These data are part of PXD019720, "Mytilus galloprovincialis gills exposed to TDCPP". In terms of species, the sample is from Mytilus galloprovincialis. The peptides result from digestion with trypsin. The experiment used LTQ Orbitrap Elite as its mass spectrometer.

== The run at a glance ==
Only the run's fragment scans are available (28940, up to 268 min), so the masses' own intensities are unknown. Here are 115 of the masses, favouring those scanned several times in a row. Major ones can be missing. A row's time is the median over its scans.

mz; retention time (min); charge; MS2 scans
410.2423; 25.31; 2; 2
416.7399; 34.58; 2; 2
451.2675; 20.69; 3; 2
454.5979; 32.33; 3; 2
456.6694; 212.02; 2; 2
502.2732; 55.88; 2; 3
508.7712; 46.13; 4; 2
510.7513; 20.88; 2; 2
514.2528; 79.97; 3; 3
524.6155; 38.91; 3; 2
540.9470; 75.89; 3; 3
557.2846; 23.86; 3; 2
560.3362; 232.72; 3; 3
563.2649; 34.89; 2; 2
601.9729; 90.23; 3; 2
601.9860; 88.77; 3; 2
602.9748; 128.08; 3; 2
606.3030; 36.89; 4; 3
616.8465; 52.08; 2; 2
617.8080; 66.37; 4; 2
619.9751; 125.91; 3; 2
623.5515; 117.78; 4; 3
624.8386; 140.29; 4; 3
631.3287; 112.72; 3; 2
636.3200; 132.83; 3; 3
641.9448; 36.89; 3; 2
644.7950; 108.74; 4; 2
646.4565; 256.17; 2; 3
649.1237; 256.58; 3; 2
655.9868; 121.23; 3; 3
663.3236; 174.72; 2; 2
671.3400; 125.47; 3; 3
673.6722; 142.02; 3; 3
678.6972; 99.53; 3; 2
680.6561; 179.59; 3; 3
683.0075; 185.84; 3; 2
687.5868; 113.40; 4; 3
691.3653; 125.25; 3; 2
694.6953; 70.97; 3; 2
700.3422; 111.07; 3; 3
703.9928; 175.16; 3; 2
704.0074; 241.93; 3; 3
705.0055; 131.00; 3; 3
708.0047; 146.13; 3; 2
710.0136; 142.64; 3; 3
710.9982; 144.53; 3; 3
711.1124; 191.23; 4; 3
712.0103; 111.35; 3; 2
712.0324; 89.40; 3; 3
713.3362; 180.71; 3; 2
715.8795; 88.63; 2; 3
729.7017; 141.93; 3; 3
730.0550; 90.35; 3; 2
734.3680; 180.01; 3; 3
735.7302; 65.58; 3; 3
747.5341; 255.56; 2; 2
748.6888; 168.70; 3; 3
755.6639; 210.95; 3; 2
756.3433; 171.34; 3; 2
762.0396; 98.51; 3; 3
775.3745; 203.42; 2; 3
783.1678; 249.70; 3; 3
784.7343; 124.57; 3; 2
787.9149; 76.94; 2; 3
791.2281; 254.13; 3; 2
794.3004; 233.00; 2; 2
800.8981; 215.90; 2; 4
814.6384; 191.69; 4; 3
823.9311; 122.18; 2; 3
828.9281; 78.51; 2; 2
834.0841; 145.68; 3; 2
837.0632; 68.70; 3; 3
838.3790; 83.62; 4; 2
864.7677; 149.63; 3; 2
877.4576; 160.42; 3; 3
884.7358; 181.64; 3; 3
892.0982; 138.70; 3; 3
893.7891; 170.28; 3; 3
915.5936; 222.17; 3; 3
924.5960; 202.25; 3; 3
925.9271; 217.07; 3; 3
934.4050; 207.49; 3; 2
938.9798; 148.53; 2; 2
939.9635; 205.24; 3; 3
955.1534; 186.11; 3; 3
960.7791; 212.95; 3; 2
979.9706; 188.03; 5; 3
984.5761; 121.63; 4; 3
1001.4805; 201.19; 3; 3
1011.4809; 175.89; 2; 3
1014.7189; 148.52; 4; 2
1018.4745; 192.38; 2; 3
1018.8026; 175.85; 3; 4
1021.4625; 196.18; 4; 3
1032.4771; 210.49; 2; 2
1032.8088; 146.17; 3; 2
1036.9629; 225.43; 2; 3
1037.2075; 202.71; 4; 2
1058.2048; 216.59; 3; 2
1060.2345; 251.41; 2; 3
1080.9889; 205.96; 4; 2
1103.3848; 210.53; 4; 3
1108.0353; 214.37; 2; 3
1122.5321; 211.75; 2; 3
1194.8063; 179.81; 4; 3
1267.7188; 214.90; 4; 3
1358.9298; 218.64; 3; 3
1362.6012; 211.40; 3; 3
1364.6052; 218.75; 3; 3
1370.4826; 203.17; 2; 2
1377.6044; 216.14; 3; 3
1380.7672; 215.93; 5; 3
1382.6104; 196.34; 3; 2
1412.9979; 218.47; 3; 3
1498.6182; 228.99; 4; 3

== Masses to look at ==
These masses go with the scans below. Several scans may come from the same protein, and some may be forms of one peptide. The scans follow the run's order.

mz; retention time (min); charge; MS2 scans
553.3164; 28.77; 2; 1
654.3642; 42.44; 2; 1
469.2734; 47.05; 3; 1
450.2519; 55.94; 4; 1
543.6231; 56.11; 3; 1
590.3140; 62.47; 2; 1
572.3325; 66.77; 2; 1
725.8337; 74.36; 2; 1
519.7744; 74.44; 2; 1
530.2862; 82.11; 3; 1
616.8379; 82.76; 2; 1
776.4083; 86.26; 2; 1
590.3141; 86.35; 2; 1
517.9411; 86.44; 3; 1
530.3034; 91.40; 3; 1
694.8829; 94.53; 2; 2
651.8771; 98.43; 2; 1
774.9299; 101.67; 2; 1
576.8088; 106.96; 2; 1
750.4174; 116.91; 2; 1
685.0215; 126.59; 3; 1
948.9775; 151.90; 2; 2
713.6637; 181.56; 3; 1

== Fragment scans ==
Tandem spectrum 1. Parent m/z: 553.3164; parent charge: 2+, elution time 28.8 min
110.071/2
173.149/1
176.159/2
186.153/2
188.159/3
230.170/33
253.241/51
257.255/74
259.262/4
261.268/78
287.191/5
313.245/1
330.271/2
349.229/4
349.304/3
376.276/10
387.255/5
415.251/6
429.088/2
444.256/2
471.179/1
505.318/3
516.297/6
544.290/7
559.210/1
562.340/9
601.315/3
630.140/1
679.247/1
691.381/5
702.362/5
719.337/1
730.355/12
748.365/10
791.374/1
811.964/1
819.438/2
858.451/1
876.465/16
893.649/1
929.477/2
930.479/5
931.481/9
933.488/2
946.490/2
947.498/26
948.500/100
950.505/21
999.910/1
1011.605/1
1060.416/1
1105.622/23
Top candidate: (+229.16)-GAGGEEK(+229.16)
Assignment confidence: toss-up, 60%
Close rivals: (+229.16)-GAGEGEK(+229.16) (long shot, 25%)
What each peak is for the first candidate: 230.170 cleaved tag, 1105.622 precursor, 730.355 b6, 376.276 y1, 415.251 b3, 691.381 y4, 702.362 a6, 387.255 a3, 287.191 b1, 601.315 b5, 505.318 y2, 819.438 y6

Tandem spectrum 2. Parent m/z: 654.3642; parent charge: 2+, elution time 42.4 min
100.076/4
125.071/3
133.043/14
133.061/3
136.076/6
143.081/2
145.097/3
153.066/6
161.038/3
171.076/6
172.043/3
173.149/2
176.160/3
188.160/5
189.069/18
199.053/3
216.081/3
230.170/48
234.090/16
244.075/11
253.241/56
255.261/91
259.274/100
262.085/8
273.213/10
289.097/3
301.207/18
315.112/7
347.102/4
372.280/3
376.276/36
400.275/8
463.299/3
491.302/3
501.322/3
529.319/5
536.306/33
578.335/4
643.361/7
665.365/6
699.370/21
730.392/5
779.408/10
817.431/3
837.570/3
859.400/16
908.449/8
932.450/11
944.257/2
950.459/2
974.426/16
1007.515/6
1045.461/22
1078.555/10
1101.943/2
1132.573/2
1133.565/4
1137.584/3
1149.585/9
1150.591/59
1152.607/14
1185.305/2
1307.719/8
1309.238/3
Top candidate: (+229.16)-AVENSSDK(+229.16)
Assignment confidence: near certain, 99%
What each peak is: 230.170 cleaved tag, 376.276 y1, 301.207 b1, 932.450 b7, 273.213 a1, 779.408 y5, 1307.719 precursor, 400.275 b2, 908.449 y6, 643.361 b4, 1007.515 y7, 665.365 y4, 730.392 b5, 529.319 b3, 578.335 y3, 372.280 a2, 491.302 y2, 817.431 b6, 501.322 a3

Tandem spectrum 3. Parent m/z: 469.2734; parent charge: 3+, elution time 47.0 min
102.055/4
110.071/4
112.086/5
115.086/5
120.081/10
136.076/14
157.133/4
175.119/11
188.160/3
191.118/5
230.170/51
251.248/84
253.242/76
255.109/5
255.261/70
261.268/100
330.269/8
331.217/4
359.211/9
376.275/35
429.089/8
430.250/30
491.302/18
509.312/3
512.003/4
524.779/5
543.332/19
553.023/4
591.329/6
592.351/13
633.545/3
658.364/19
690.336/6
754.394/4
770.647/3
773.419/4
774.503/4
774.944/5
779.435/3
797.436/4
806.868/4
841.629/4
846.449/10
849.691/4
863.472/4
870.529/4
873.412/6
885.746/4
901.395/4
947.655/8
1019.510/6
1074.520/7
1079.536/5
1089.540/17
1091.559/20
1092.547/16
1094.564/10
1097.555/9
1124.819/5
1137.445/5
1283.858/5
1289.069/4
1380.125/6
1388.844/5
Top candidate: (+229.16)-EAIDRTDK(+229.16)
Assignment confidence: near certain, 99%
What each peak is: 230.170 cleaved tag, 376.275 y1, 430.250 b2, 543.332 b3, 658.364 b4, 491.302 y2, 592.351 y3, 846.449 y5-NH3, 359.211 b1, 112.086 immonium R-NH3, 102.055 immonium E, 797.436 b5-NH3, 331.217 a1, 863.472 y5

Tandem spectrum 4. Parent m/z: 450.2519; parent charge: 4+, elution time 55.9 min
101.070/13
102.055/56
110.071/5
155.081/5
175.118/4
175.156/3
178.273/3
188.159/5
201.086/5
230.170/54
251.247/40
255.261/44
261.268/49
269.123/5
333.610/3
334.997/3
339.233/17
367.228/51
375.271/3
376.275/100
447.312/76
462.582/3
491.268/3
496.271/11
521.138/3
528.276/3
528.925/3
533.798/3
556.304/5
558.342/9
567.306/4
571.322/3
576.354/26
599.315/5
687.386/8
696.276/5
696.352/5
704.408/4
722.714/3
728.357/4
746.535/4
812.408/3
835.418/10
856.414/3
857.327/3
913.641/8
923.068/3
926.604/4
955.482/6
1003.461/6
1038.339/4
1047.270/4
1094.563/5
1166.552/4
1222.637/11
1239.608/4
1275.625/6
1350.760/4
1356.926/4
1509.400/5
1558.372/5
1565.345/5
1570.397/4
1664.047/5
Top candidate: (+229.16)-HEAERLEQEAK(+229.16)
Assignment confidence: near certain, 99%
What each peak is: 376.275 y1, 447.312 y2, 102.055 immonium E, 230.170 cleaved tag, 367.228 b1, 576.354 y3, 339.233 a1, 101.070 immonium Q, 1222.637 b8, 496.271 b2, 835.418 b5-NH3, 558.342 y3-H2O, 687.386 y4-NH3, 110.071 immonium H, 696.352 b4, 201.086 int. EA, 704.408 y4, 567.306 b3, 528.276 int. ERLE

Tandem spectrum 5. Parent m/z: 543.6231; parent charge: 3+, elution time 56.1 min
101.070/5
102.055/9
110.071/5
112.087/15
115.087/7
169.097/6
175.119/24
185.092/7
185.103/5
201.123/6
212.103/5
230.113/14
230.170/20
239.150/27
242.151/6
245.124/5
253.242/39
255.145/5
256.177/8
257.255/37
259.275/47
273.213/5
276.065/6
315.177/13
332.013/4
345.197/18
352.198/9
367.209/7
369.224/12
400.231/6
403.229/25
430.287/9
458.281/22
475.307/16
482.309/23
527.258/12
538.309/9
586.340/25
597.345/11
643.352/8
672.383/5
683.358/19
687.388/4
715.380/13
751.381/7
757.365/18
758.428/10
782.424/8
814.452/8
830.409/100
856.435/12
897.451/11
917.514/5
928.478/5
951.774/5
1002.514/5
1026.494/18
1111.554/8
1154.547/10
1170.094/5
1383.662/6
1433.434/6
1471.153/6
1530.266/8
Top candidate: (+229.16)-DLQEDVRPANSR
Assignment confidence: near certain, 99%
What each peak is: 830.409 b5, 586.340 b3, 175.119 y1, 458.281 b2, 230.170 cleaved tag, 683.358 y6-NH3, 1026.494 y9-NH3, 345.197 b1, 112.087 immonium R-NH3, 715.380 b4, 527.258 y5-NH3, 897.451 y8-NH3, 1154.547 y10-NH3, 102.055 immonium E, 430.287 a2, 782.424 y7-NH3, 400.231 y7++, 101.070 immonium Q, 245.124 y2-NH3, 687.388 a4

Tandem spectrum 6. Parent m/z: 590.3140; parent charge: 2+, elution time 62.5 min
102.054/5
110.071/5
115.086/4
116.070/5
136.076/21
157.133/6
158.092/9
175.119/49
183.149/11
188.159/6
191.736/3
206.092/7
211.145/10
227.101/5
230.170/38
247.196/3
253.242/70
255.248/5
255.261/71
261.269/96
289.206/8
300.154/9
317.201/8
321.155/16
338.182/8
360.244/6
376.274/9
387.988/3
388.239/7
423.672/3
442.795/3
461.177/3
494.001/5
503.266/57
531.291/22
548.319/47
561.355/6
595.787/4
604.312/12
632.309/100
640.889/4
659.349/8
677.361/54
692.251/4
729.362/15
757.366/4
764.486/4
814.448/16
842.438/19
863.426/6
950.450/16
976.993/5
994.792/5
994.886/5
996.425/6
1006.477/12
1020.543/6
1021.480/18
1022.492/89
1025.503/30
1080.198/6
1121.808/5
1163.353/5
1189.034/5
Top candidate: (+229.16)-SADEPIYR
Assignment confidence: near certain, 99%
What each peak is: 632.309 b4, 503.266 b3, 677.361 y5, 175.119 y1, 548.319 y4, 230.170 cleaved tag, 531.291 y4-NH3, 136.076 immonium Y, 842.438 b6, 321.155 y2-NH3, 814.448 a6, 729.362 b5, 604.312 a4, 183.149 int. PI-CO, 211.145 int. PI, 158.092 y1-NH3, 317.201 b1, 659.349 y5-H2O, 338.182 y2, 289.206 a1, 388.239 b2, 863.426 y7, 360.244 a2, 102.054 immonium E, 227.101 int. EP

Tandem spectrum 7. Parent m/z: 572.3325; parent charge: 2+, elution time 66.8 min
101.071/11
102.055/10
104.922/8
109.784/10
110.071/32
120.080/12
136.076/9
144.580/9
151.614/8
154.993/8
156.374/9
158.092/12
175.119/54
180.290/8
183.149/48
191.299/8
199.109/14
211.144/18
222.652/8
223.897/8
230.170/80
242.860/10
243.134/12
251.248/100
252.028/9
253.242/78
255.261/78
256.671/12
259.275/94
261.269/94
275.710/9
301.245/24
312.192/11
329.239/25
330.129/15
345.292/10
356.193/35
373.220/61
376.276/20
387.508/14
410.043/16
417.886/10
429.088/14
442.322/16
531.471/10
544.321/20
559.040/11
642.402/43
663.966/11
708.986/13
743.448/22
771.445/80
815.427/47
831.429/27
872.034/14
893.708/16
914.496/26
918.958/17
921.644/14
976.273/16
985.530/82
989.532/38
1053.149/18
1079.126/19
Top candidate: (+229.16)-VIEAEPTR
Assignment confidence: toss-up, 45%
What each peak is: 771.445 b5, 230.170 cleaved tag, 373.220 y3, 175.119 y1, 815.427 y7, 642.402 b4, 356.193 y3-NH3, 329.239 b1, 301.245 a1, 743.448 a5, 442.322 b2, 330.129 int. EAE, 158.092 y1-NH3, 102.055 immonium E

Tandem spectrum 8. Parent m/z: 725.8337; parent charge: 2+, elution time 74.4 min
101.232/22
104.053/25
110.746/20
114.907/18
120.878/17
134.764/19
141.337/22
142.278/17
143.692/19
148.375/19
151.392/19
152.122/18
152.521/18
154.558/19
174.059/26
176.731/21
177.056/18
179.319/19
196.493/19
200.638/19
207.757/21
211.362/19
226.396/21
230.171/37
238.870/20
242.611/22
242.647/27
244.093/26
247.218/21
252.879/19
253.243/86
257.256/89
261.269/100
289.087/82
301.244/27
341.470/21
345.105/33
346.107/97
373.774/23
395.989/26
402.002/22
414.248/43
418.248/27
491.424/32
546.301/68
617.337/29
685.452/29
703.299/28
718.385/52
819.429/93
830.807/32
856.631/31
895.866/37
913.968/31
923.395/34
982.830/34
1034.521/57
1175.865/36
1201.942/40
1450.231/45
Top candidate: (+42.01)-MDGASQTTAGGTVGR
Assignment confidence: near certain, 98%
What each peak is: 346.107 b3, 819.429 y9, 289.087 b2, 546.301 y6, 1034.521 y11, 718.385 y8, 414.248 y4-H2O, 617.337 y7, 174.059 b1, 244.093 int. DGA, 104.053 immonium M

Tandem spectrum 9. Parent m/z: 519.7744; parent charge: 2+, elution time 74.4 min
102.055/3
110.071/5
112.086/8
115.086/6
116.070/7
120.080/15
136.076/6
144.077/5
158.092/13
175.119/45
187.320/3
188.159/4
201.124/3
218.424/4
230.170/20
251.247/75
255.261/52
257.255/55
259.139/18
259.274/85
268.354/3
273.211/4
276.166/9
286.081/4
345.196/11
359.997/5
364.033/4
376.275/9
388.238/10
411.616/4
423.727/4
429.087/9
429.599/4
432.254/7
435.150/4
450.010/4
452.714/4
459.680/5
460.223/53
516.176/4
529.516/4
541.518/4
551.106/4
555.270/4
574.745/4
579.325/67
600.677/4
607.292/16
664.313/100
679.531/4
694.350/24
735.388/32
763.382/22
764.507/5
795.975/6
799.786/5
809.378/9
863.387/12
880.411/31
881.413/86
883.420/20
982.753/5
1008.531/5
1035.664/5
Top candidate: (+229.16)-DDFGVTR
Assignment confidence: near certain, 99%
What each peak is: 664.313 b4, 579.325 y5, 460.223 b2, 175.119 y1, 735.388 a5, 694.350 y6, 763.382 b5, 230.170 cleaved tag, 259.139 y2-NH3, 607.292 b3, 120.080 immonium F, 158.092 y1-NH3, 345.196 b1, 276.166 y2, 112.086 immonium R-NH3, 432.254 y4

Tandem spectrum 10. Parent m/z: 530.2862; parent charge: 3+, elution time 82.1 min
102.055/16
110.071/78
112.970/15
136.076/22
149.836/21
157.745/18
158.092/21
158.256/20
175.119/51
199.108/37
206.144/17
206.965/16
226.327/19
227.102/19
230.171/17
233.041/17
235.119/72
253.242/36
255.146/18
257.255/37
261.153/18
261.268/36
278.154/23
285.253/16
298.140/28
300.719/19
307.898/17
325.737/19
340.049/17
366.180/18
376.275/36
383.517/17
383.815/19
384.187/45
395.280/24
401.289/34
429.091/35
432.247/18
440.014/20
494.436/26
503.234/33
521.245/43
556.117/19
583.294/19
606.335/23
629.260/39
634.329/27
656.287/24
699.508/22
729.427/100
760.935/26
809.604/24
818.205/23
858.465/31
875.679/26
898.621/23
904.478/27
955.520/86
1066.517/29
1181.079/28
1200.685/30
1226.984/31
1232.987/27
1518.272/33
Top candidate: HPGTQLPEAQEIIR
Assignment confidence: near certain, 99%
What each peak is: 729.427 y6, 955.520 y8, 110.071 immonium H, 235.119 b2, 175.119 y1, 384.187 int. PGTQ, 521.245 b5, 401.289 y3, 503.234 b5-H2O, 858.465 y7, 298.140 int. PEA, 634.329 b6, 606.335 a6, 158.092 y1-NH3, 102.055 immonium E

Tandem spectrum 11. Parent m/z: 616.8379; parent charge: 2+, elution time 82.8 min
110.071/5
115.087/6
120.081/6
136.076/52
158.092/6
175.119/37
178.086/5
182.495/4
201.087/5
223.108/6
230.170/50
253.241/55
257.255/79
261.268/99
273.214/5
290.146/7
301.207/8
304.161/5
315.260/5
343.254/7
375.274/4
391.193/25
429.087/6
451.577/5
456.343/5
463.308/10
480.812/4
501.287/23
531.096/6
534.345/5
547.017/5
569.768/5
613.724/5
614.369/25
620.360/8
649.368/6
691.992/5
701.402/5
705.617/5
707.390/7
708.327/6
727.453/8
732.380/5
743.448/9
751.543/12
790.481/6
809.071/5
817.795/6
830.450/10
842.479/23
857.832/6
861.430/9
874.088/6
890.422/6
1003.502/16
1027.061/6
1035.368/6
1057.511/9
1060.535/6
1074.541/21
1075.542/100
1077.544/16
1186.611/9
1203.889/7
Top candidate: (+229.16)-AAEIIDSER
Assignment confidence: near certain, 99%
What each peak is: 230.170 cleaved tag, 175.119 y1, 391.193 y3, 614.369 b4, 501.287 b3, 842.479 b6, 861.430 y7, 727.453 b5, 301.207 b1, 158.092 y1-NH3, 732.380 y6, 273.214 a1, 304.161 y2

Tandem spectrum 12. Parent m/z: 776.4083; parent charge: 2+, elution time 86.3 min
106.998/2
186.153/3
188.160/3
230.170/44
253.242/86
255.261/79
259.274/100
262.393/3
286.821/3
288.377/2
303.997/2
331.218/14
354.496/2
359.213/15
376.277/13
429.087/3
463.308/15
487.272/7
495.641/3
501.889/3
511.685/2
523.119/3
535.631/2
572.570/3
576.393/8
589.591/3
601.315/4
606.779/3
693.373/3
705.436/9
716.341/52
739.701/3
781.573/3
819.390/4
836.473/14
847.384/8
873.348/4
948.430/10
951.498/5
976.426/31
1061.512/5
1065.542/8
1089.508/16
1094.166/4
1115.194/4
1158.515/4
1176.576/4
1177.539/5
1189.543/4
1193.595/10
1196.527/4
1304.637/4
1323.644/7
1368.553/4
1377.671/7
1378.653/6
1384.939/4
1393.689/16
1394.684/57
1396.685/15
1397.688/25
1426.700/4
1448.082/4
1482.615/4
Top candidate: (+229.16)-EQNDMELSK(+229.16)
Assignment confidence: near certain, 99%
What each peak is: 716.341 b4, 230.170 cleaved tag, 976.426 b6, 1089.508 b7, 359.213 b1, 463.308 y2, 836.473 y5, 331.218 a1, 376.277 y1, 1193.595 y8, 948.430 a6, 705.436 y4, 1065.542 y7, 847.384 b5, 576.393 y3, 487.272 b2, 1061.512 a7, 951.498 y6, 819.390 a5, 1176.576 y8-NH3, 601.315 b3

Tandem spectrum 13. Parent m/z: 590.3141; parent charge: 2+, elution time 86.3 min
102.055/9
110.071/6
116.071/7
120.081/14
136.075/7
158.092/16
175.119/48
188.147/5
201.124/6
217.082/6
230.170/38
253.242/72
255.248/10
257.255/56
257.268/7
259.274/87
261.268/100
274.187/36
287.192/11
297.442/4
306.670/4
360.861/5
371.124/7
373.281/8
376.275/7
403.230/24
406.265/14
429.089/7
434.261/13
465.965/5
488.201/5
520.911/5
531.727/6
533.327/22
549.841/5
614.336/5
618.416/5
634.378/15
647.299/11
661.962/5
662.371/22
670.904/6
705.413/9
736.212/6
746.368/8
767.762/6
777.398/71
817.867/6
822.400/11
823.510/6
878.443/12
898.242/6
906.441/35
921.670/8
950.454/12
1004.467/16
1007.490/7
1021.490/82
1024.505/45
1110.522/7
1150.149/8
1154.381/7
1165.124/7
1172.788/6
Top candidate: (+229.16)-GFVEDEVR
Assignment confidence: near certain, 99%
What each peak is: 777.398 b5, 175.119 y1, 230.170 cleaved tag, 274.187 y2, 906.441 b6, 403.230 y3, 662.371 b4, 533.327 b3, 158.092 y1-NH3, 634.378 a4, 120.081 immonium F, 406.265 a2, 434.261 b2, 878.443 a6, 287.192 b1, 647.299 y5, 102.055 immonium E, 746.368 y6

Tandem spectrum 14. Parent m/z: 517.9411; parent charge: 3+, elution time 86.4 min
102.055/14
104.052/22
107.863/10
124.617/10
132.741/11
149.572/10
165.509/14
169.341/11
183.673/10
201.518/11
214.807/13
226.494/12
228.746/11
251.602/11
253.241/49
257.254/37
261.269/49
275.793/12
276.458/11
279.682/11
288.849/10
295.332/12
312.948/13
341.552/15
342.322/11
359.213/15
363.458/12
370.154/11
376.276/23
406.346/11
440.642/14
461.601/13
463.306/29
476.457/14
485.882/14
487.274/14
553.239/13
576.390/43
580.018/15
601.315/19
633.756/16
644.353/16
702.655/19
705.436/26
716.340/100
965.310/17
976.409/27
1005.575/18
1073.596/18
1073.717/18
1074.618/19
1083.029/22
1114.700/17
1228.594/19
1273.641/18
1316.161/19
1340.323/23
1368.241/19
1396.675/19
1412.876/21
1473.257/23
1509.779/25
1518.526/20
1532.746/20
Same neutral mass as scan 12, at another charge and at about the same time. Shared peaks include that scan's b1, b2, b3, b4, y1, y2, y3 and y4.
Top candidate: (+229.16)-EQNDMELSK(+229.16)
Assignment confidence: near certain, 99%
What each peak is: 716.340 b4, 576.390 y3, 463.306 y2, 705.436 y4, 376.276 y1, 104.052 immonium M, 601.315 b3, 359.213 b1, 487.274 b2, 102.055 immonium E

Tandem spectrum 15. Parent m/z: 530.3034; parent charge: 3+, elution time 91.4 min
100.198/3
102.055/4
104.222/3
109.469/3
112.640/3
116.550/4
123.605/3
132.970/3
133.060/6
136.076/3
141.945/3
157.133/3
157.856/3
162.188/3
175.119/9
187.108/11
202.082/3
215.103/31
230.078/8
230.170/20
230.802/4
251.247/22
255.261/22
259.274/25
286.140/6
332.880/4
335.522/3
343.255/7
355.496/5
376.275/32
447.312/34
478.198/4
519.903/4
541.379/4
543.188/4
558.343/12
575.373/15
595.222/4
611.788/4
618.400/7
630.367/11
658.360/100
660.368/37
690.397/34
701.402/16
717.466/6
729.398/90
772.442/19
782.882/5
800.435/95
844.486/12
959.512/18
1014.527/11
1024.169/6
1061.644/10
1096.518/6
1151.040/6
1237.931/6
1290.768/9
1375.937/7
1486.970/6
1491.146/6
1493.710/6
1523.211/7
Top candidate: (+229.16)-IEGEAAVDQAK(+229.16)
Assignment confidence: near certain, 99%
What each peak is: 658.360 b4, 800.435 b6, 729.398 b5, 447.312 y2, 690.397 y4, 376.275 y1, 215.103 int. VD, 230.170 cleaved tag, 772.442 y5-NH3, 701.402 a5, 575.373 y3, 558.343 y3-NH3, 630.367 a4, 1014.527 b8, 187.108 int. VD-CO, 343.255 b1, 286.140 int. AVD, 102.055 immonium E

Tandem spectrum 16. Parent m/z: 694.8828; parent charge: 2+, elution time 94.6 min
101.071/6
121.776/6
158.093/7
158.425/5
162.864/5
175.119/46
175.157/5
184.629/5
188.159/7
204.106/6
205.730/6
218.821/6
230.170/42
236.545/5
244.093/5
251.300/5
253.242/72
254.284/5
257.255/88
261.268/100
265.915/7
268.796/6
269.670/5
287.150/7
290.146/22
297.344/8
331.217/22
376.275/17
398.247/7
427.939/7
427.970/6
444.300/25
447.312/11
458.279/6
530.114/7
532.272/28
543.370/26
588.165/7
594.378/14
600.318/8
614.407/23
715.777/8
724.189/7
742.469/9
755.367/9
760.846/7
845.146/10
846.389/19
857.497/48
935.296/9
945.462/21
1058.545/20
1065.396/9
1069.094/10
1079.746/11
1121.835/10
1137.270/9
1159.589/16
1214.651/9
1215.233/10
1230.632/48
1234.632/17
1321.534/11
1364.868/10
Top candidate: (+229.16)-TIVAQDIEDR
Assignment confidence: near certain, 99%
What each peak is: 857.497 b6, 175.119 y1, 230.170 cleaved tag, 532.272 y4, 543.370 b3, 444.300 b2, 614.407 b4, 290.146 y2, 331.217 b1, 945.462 y8, 1058.545 y9, 846.389 y7, 742.469 b5, 1214.651 b9, 158.093 y1-NH3, 101.071 immonium Q

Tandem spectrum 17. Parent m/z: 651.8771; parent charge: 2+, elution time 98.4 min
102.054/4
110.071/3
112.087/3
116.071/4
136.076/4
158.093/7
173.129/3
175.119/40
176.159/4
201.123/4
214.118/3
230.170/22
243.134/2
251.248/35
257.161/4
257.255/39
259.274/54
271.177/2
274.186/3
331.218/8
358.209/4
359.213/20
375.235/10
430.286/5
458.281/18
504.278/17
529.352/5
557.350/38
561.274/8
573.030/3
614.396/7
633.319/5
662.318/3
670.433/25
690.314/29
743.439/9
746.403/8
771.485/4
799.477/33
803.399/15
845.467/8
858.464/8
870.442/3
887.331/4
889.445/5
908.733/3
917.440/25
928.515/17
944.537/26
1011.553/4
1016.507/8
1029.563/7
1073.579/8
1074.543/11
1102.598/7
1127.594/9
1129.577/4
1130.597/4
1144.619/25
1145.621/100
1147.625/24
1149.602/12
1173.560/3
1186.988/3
Top candidate: (+229.16)-EVVIEETVR
Assignment confidence: near certain, 99%
What each peak is: 175.119 y1, 557.350 b3, 799.477 b5, 944.537 y8, 670.433 b4, 230.170 cleaved tag, 359.213 b1, 458.281 b2, 928.515 b6, 504.278 y4, 375.235 y3, 331.218 a1, 746.403 y6, 845.467 y7, 158.093 y1-NH3, 1029.563 b7, 430.286 a2, 633.319 y5, 529.352 a3, 257.161 y2-NH3, 1011.553 b7-H2O, 102.054 immonium E, 771.485 a5, 358.209 y3-NH3, 274.186 y2, 112.087 immonium R-NH3
Probably co-isolated: (+229.16)-SEDEINVLR (2+, m/z 652.36): 561.274 b3, 614.396 y5, 690.314 b4, 743.439 y6, 803.399 b5, 858.464 y7, 917.440 b6, 1016.507 b7

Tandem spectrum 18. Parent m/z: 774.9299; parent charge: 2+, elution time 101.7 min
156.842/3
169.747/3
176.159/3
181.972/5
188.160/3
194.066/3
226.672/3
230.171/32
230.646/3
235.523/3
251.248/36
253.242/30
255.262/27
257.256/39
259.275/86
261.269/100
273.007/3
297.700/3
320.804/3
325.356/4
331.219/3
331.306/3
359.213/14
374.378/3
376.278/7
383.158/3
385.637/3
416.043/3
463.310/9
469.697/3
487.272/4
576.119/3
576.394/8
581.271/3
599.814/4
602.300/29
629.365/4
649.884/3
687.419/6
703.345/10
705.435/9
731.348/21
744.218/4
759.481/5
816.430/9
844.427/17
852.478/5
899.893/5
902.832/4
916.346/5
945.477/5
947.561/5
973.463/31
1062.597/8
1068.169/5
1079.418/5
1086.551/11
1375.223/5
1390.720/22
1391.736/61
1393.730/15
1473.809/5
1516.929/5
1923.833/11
Top candidate: (+229.16)-EQDEIELSK(+229.16)
Assignment confidence: near certain, 99%
What each peak is: 230.171 cleaved tag, 973.463 b6, 602.300 b3, 731.348 b4, 844.427 b5, 359.213 b1, 1086.551 b7, 703.345 a4, 705.435 y4, 463.310 y2, 816.430 a5, 1062.597 y7, 576.394 y3, 376.278 y1, 687.419 y4-H2O, 945.477 a6, 947.561 y6, 487.272 b2, 331.219 a1

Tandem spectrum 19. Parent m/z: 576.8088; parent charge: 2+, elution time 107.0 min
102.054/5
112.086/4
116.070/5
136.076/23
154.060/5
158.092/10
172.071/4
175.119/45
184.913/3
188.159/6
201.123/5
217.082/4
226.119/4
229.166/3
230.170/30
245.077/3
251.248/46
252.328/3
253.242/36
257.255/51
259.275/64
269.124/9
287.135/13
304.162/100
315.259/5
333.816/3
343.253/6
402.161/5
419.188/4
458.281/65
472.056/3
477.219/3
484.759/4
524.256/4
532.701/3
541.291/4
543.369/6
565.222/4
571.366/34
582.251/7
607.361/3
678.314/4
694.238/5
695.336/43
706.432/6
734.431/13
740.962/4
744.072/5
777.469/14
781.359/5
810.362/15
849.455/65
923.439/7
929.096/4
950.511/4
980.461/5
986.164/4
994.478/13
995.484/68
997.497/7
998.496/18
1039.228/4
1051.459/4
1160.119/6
Top candidate: (+229.16)-LDIYDER
Assignment confidence: very likely, 90%
Close rivals: (+229.16)-IDLYDER (long shot, 5%)
What each peak is for the first candidate: 304.162 y2, 458.281 b2, 849.455 b5, 175.119 y1, 695.336 y5, 571.366 b3, 230.170 cleaved tag, 136.076 immonium Y, 810.362 y6, 734.431 b4, 287.135 y2-NH3, 158.092 y1-NH3, 582.251 y4, 706.432 a4, 543.369 a3, 343.253 b1, 102.054 immonium E, 402.161 y3-NH3, 315.259 a1, 419.188 y3, 217.082 int. DE-CO, 112.086 immonium R-NH3, 678.314 y5-NH3, 565.222 y4-NH3, 245.077 int. DE

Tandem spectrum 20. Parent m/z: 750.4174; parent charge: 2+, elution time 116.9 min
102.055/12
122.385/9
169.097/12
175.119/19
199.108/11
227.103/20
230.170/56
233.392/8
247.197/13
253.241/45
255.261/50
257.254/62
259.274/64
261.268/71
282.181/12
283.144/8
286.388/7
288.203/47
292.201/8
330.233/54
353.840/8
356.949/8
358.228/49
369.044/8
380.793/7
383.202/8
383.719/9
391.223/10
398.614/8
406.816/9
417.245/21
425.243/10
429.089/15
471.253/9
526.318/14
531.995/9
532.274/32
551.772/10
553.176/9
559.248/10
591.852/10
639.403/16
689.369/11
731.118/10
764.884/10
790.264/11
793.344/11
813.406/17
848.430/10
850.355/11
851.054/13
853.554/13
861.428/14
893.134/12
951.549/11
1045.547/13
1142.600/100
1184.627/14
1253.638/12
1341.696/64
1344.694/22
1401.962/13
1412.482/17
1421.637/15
Top candidate: (+229.16)-QPAILTDDELR
Assignment confidence: near certain, 99%
What each peak is: 1142.600 y10, 230.170 cleaved tag, 330.233 a1, 358.228 b1, 288.203 y2, 532.274 y4, 417.245 y3, 175.119 y1, 639.403 b4, 861.428 y7, 526.318 b3, 1045.547 y9, 282.181 int. PAI, 102.055 immonium E

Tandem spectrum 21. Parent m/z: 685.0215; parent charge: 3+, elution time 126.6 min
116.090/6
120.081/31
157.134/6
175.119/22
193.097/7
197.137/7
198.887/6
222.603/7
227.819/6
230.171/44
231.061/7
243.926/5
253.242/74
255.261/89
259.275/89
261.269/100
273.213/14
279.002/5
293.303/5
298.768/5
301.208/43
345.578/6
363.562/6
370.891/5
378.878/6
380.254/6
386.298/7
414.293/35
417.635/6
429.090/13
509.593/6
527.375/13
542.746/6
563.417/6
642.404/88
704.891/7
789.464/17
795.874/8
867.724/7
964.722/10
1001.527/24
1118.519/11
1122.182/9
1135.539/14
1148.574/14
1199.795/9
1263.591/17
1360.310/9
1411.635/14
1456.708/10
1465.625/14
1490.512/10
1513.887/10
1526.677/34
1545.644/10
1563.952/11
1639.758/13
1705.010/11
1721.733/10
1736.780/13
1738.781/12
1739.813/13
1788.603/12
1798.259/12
Top candidate: (+229.16)-AILDFEDDDEEK(+229.16)R
Assignment confidence: near certain, 99%
What each peak is: 642.404 b4, 230.171 cleaved tag, 301.208 b1, 414.293 b2, 1526.677 y10, 120.081 immonium F, 175.119 y1, 789.464 b5, 1263.591 b9, 1411.635 y9, 273.213 a1, 1135.539 y7, 1148.574 b8, 527.375 b3, 1639.758 y11, 1118.519 y7-NH3, 386.298 a2

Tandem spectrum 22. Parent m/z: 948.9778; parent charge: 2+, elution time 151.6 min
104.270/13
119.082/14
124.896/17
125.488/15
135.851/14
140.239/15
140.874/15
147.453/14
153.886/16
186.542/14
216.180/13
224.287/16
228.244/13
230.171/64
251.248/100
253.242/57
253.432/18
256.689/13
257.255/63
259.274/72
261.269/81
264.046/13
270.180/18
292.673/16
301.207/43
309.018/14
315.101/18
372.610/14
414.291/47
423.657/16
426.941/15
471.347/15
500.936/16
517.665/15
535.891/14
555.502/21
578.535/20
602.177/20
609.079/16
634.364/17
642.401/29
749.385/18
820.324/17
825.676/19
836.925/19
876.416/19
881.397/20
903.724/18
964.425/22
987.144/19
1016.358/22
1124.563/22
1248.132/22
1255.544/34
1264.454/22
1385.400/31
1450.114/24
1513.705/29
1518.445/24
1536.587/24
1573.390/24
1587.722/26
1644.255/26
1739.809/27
Relative to scan 21, this peptide measures about 156.10 Da lighter. The peaks in common include that scan's b1, b2 and b4. Moved by the same mass: that scan's y9 to 1255.544 (y8 here).
Top candidate: (+229.16)-AILDFEDDDEEK(+229.16)
Assignment confidence: very likely, 90%
What each peak is: 230.171 cleaved tag, 414.291 b2, 301.207 b1, 1255.544 y8, 642.401 b4, 749.385 y4, 634.364 y3

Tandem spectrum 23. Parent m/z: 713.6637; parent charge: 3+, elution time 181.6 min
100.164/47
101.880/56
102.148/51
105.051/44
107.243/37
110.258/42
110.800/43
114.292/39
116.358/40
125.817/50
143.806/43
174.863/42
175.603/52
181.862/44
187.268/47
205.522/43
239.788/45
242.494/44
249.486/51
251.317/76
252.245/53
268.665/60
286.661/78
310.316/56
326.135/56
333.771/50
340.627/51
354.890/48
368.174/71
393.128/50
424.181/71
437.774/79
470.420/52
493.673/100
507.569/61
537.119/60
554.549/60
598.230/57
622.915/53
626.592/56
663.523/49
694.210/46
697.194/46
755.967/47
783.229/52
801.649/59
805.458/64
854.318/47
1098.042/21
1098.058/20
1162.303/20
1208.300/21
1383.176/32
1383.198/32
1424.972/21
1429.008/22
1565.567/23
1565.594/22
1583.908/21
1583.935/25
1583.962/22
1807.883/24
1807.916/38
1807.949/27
Top candidate: no peptide assigned

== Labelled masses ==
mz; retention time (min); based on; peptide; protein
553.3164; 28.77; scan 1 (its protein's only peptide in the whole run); (+229.16)-GAGGEEK(+229.16) (uncertain); N-acetyltransferase domain-containing protein (A0A8B6DP71), if the peptide is right (rests on one peptide)
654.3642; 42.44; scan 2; (+229.16)-AVENSSDK(+229.16); Tryptophan 2,3-dioxygenase (A0A8B6BQB2)
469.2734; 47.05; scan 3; (+229.16)-EAIDRTDK(+229.16); Uncharacterized protein (A0A8B6CWY0)
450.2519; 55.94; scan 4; (+229.16)-HEAERLEQEAK(+229.16); Major vault protein (A0A8B6C847)
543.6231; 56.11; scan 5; (+229.16)-DLQEDVRPANSR; RRM domain-containing protein (A0A8B6EXY4)
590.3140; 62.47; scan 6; (+229.16)-SADEPIYR; Major vault protein (A0A8B6C847)
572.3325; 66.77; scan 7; (+229.16)-VIEAEPTR (only a guess); RRM domain-containing protein (A0A8B6EXY4), if the peptide is right
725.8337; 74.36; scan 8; (+42.01)-MDGASQTTAGGTVGR; Tryptophan 2,3-dioxygenase (A0A8B6BQB2)
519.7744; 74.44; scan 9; (+229.16)-DDFGVTR; Major vault protein (A0A8B6C847)
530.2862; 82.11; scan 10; HPGTQLPEAQEIIR; Uncharacterized protein (A0A8B6CWY0)
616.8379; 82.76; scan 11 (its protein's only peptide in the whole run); (+229.16)-AAEIIDSER; DNA ligase (A0A8B6GKL3) (rests on one peptide)
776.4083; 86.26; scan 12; (+229.16)-EQNDMELSK(+229.16); Major vault protein (A0A8B6C847)
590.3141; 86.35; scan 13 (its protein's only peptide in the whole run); (+229.16)-GFVEDEVR; Protein kinase domain-containing protein (A0A8B6GFR8) (rests on one peptide)
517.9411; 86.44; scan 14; (+229.16)-EQNDMELSK(+229.16); Major vault protein (A0A8B6C847)
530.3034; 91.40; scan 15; (+229.16)-IEGEAAVDQAK(+229.16); Major vault protein (A0A8B6C847)
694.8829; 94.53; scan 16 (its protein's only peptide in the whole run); (+229.16)-TIVAQDIEDR; RING-type domain-containing protein (A0A8B6DVR2) (rests on one peptide)
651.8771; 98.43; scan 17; (+229.16)-EVVIEETVR; Major vault protein (A0A8B6C847)
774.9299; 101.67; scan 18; (+229.16)-EQDEIELSK(+229.16); a variant or close relative of Major vault protein (A0A8B6C847)
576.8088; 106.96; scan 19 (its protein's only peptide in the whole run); (+229.16)-LDIYDER; CUB domain-containing protein (A0A8B6FS45) (rests on one peptide)
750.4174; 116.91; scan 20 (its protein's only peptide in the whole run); (+229.16)-QPAILTDDELR; TRIM56 (A0A8B6C408) (rests on one peptide)
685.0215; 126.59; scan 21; (+229.16)-AILDFEDDDEEK(+229.16)R; Major vault protein (A0A8B6C847)
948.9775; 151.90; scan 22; (+229.16)-AILDFEDDDEEK(+229.16); Major vault protein (A0A8B6C847)
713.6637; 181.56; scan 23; not assigned; -

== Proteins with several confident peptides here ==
- Scans 2 and 8: 2 peptides of Tryptophan 2,3-dioxygenase (MGAL_10B076364, A0A8B6BQB2). These scans cover residues 1-15 and 209-216 of its 345 residues.
- Scans 3 and 10: 2 peptides of Uncharacterized protein (MGAL_10B001404, A0A8B6CWY0). These scans cover residues 140-147 and 238-251 of its 312 residues.
- Scans 4, 6, 9, 12, 14, 15, 17, 18, 21 and 22: 9 peptides of Major vault protein (MGAL_10B062589, A0A8B6C847) or of its close relatives.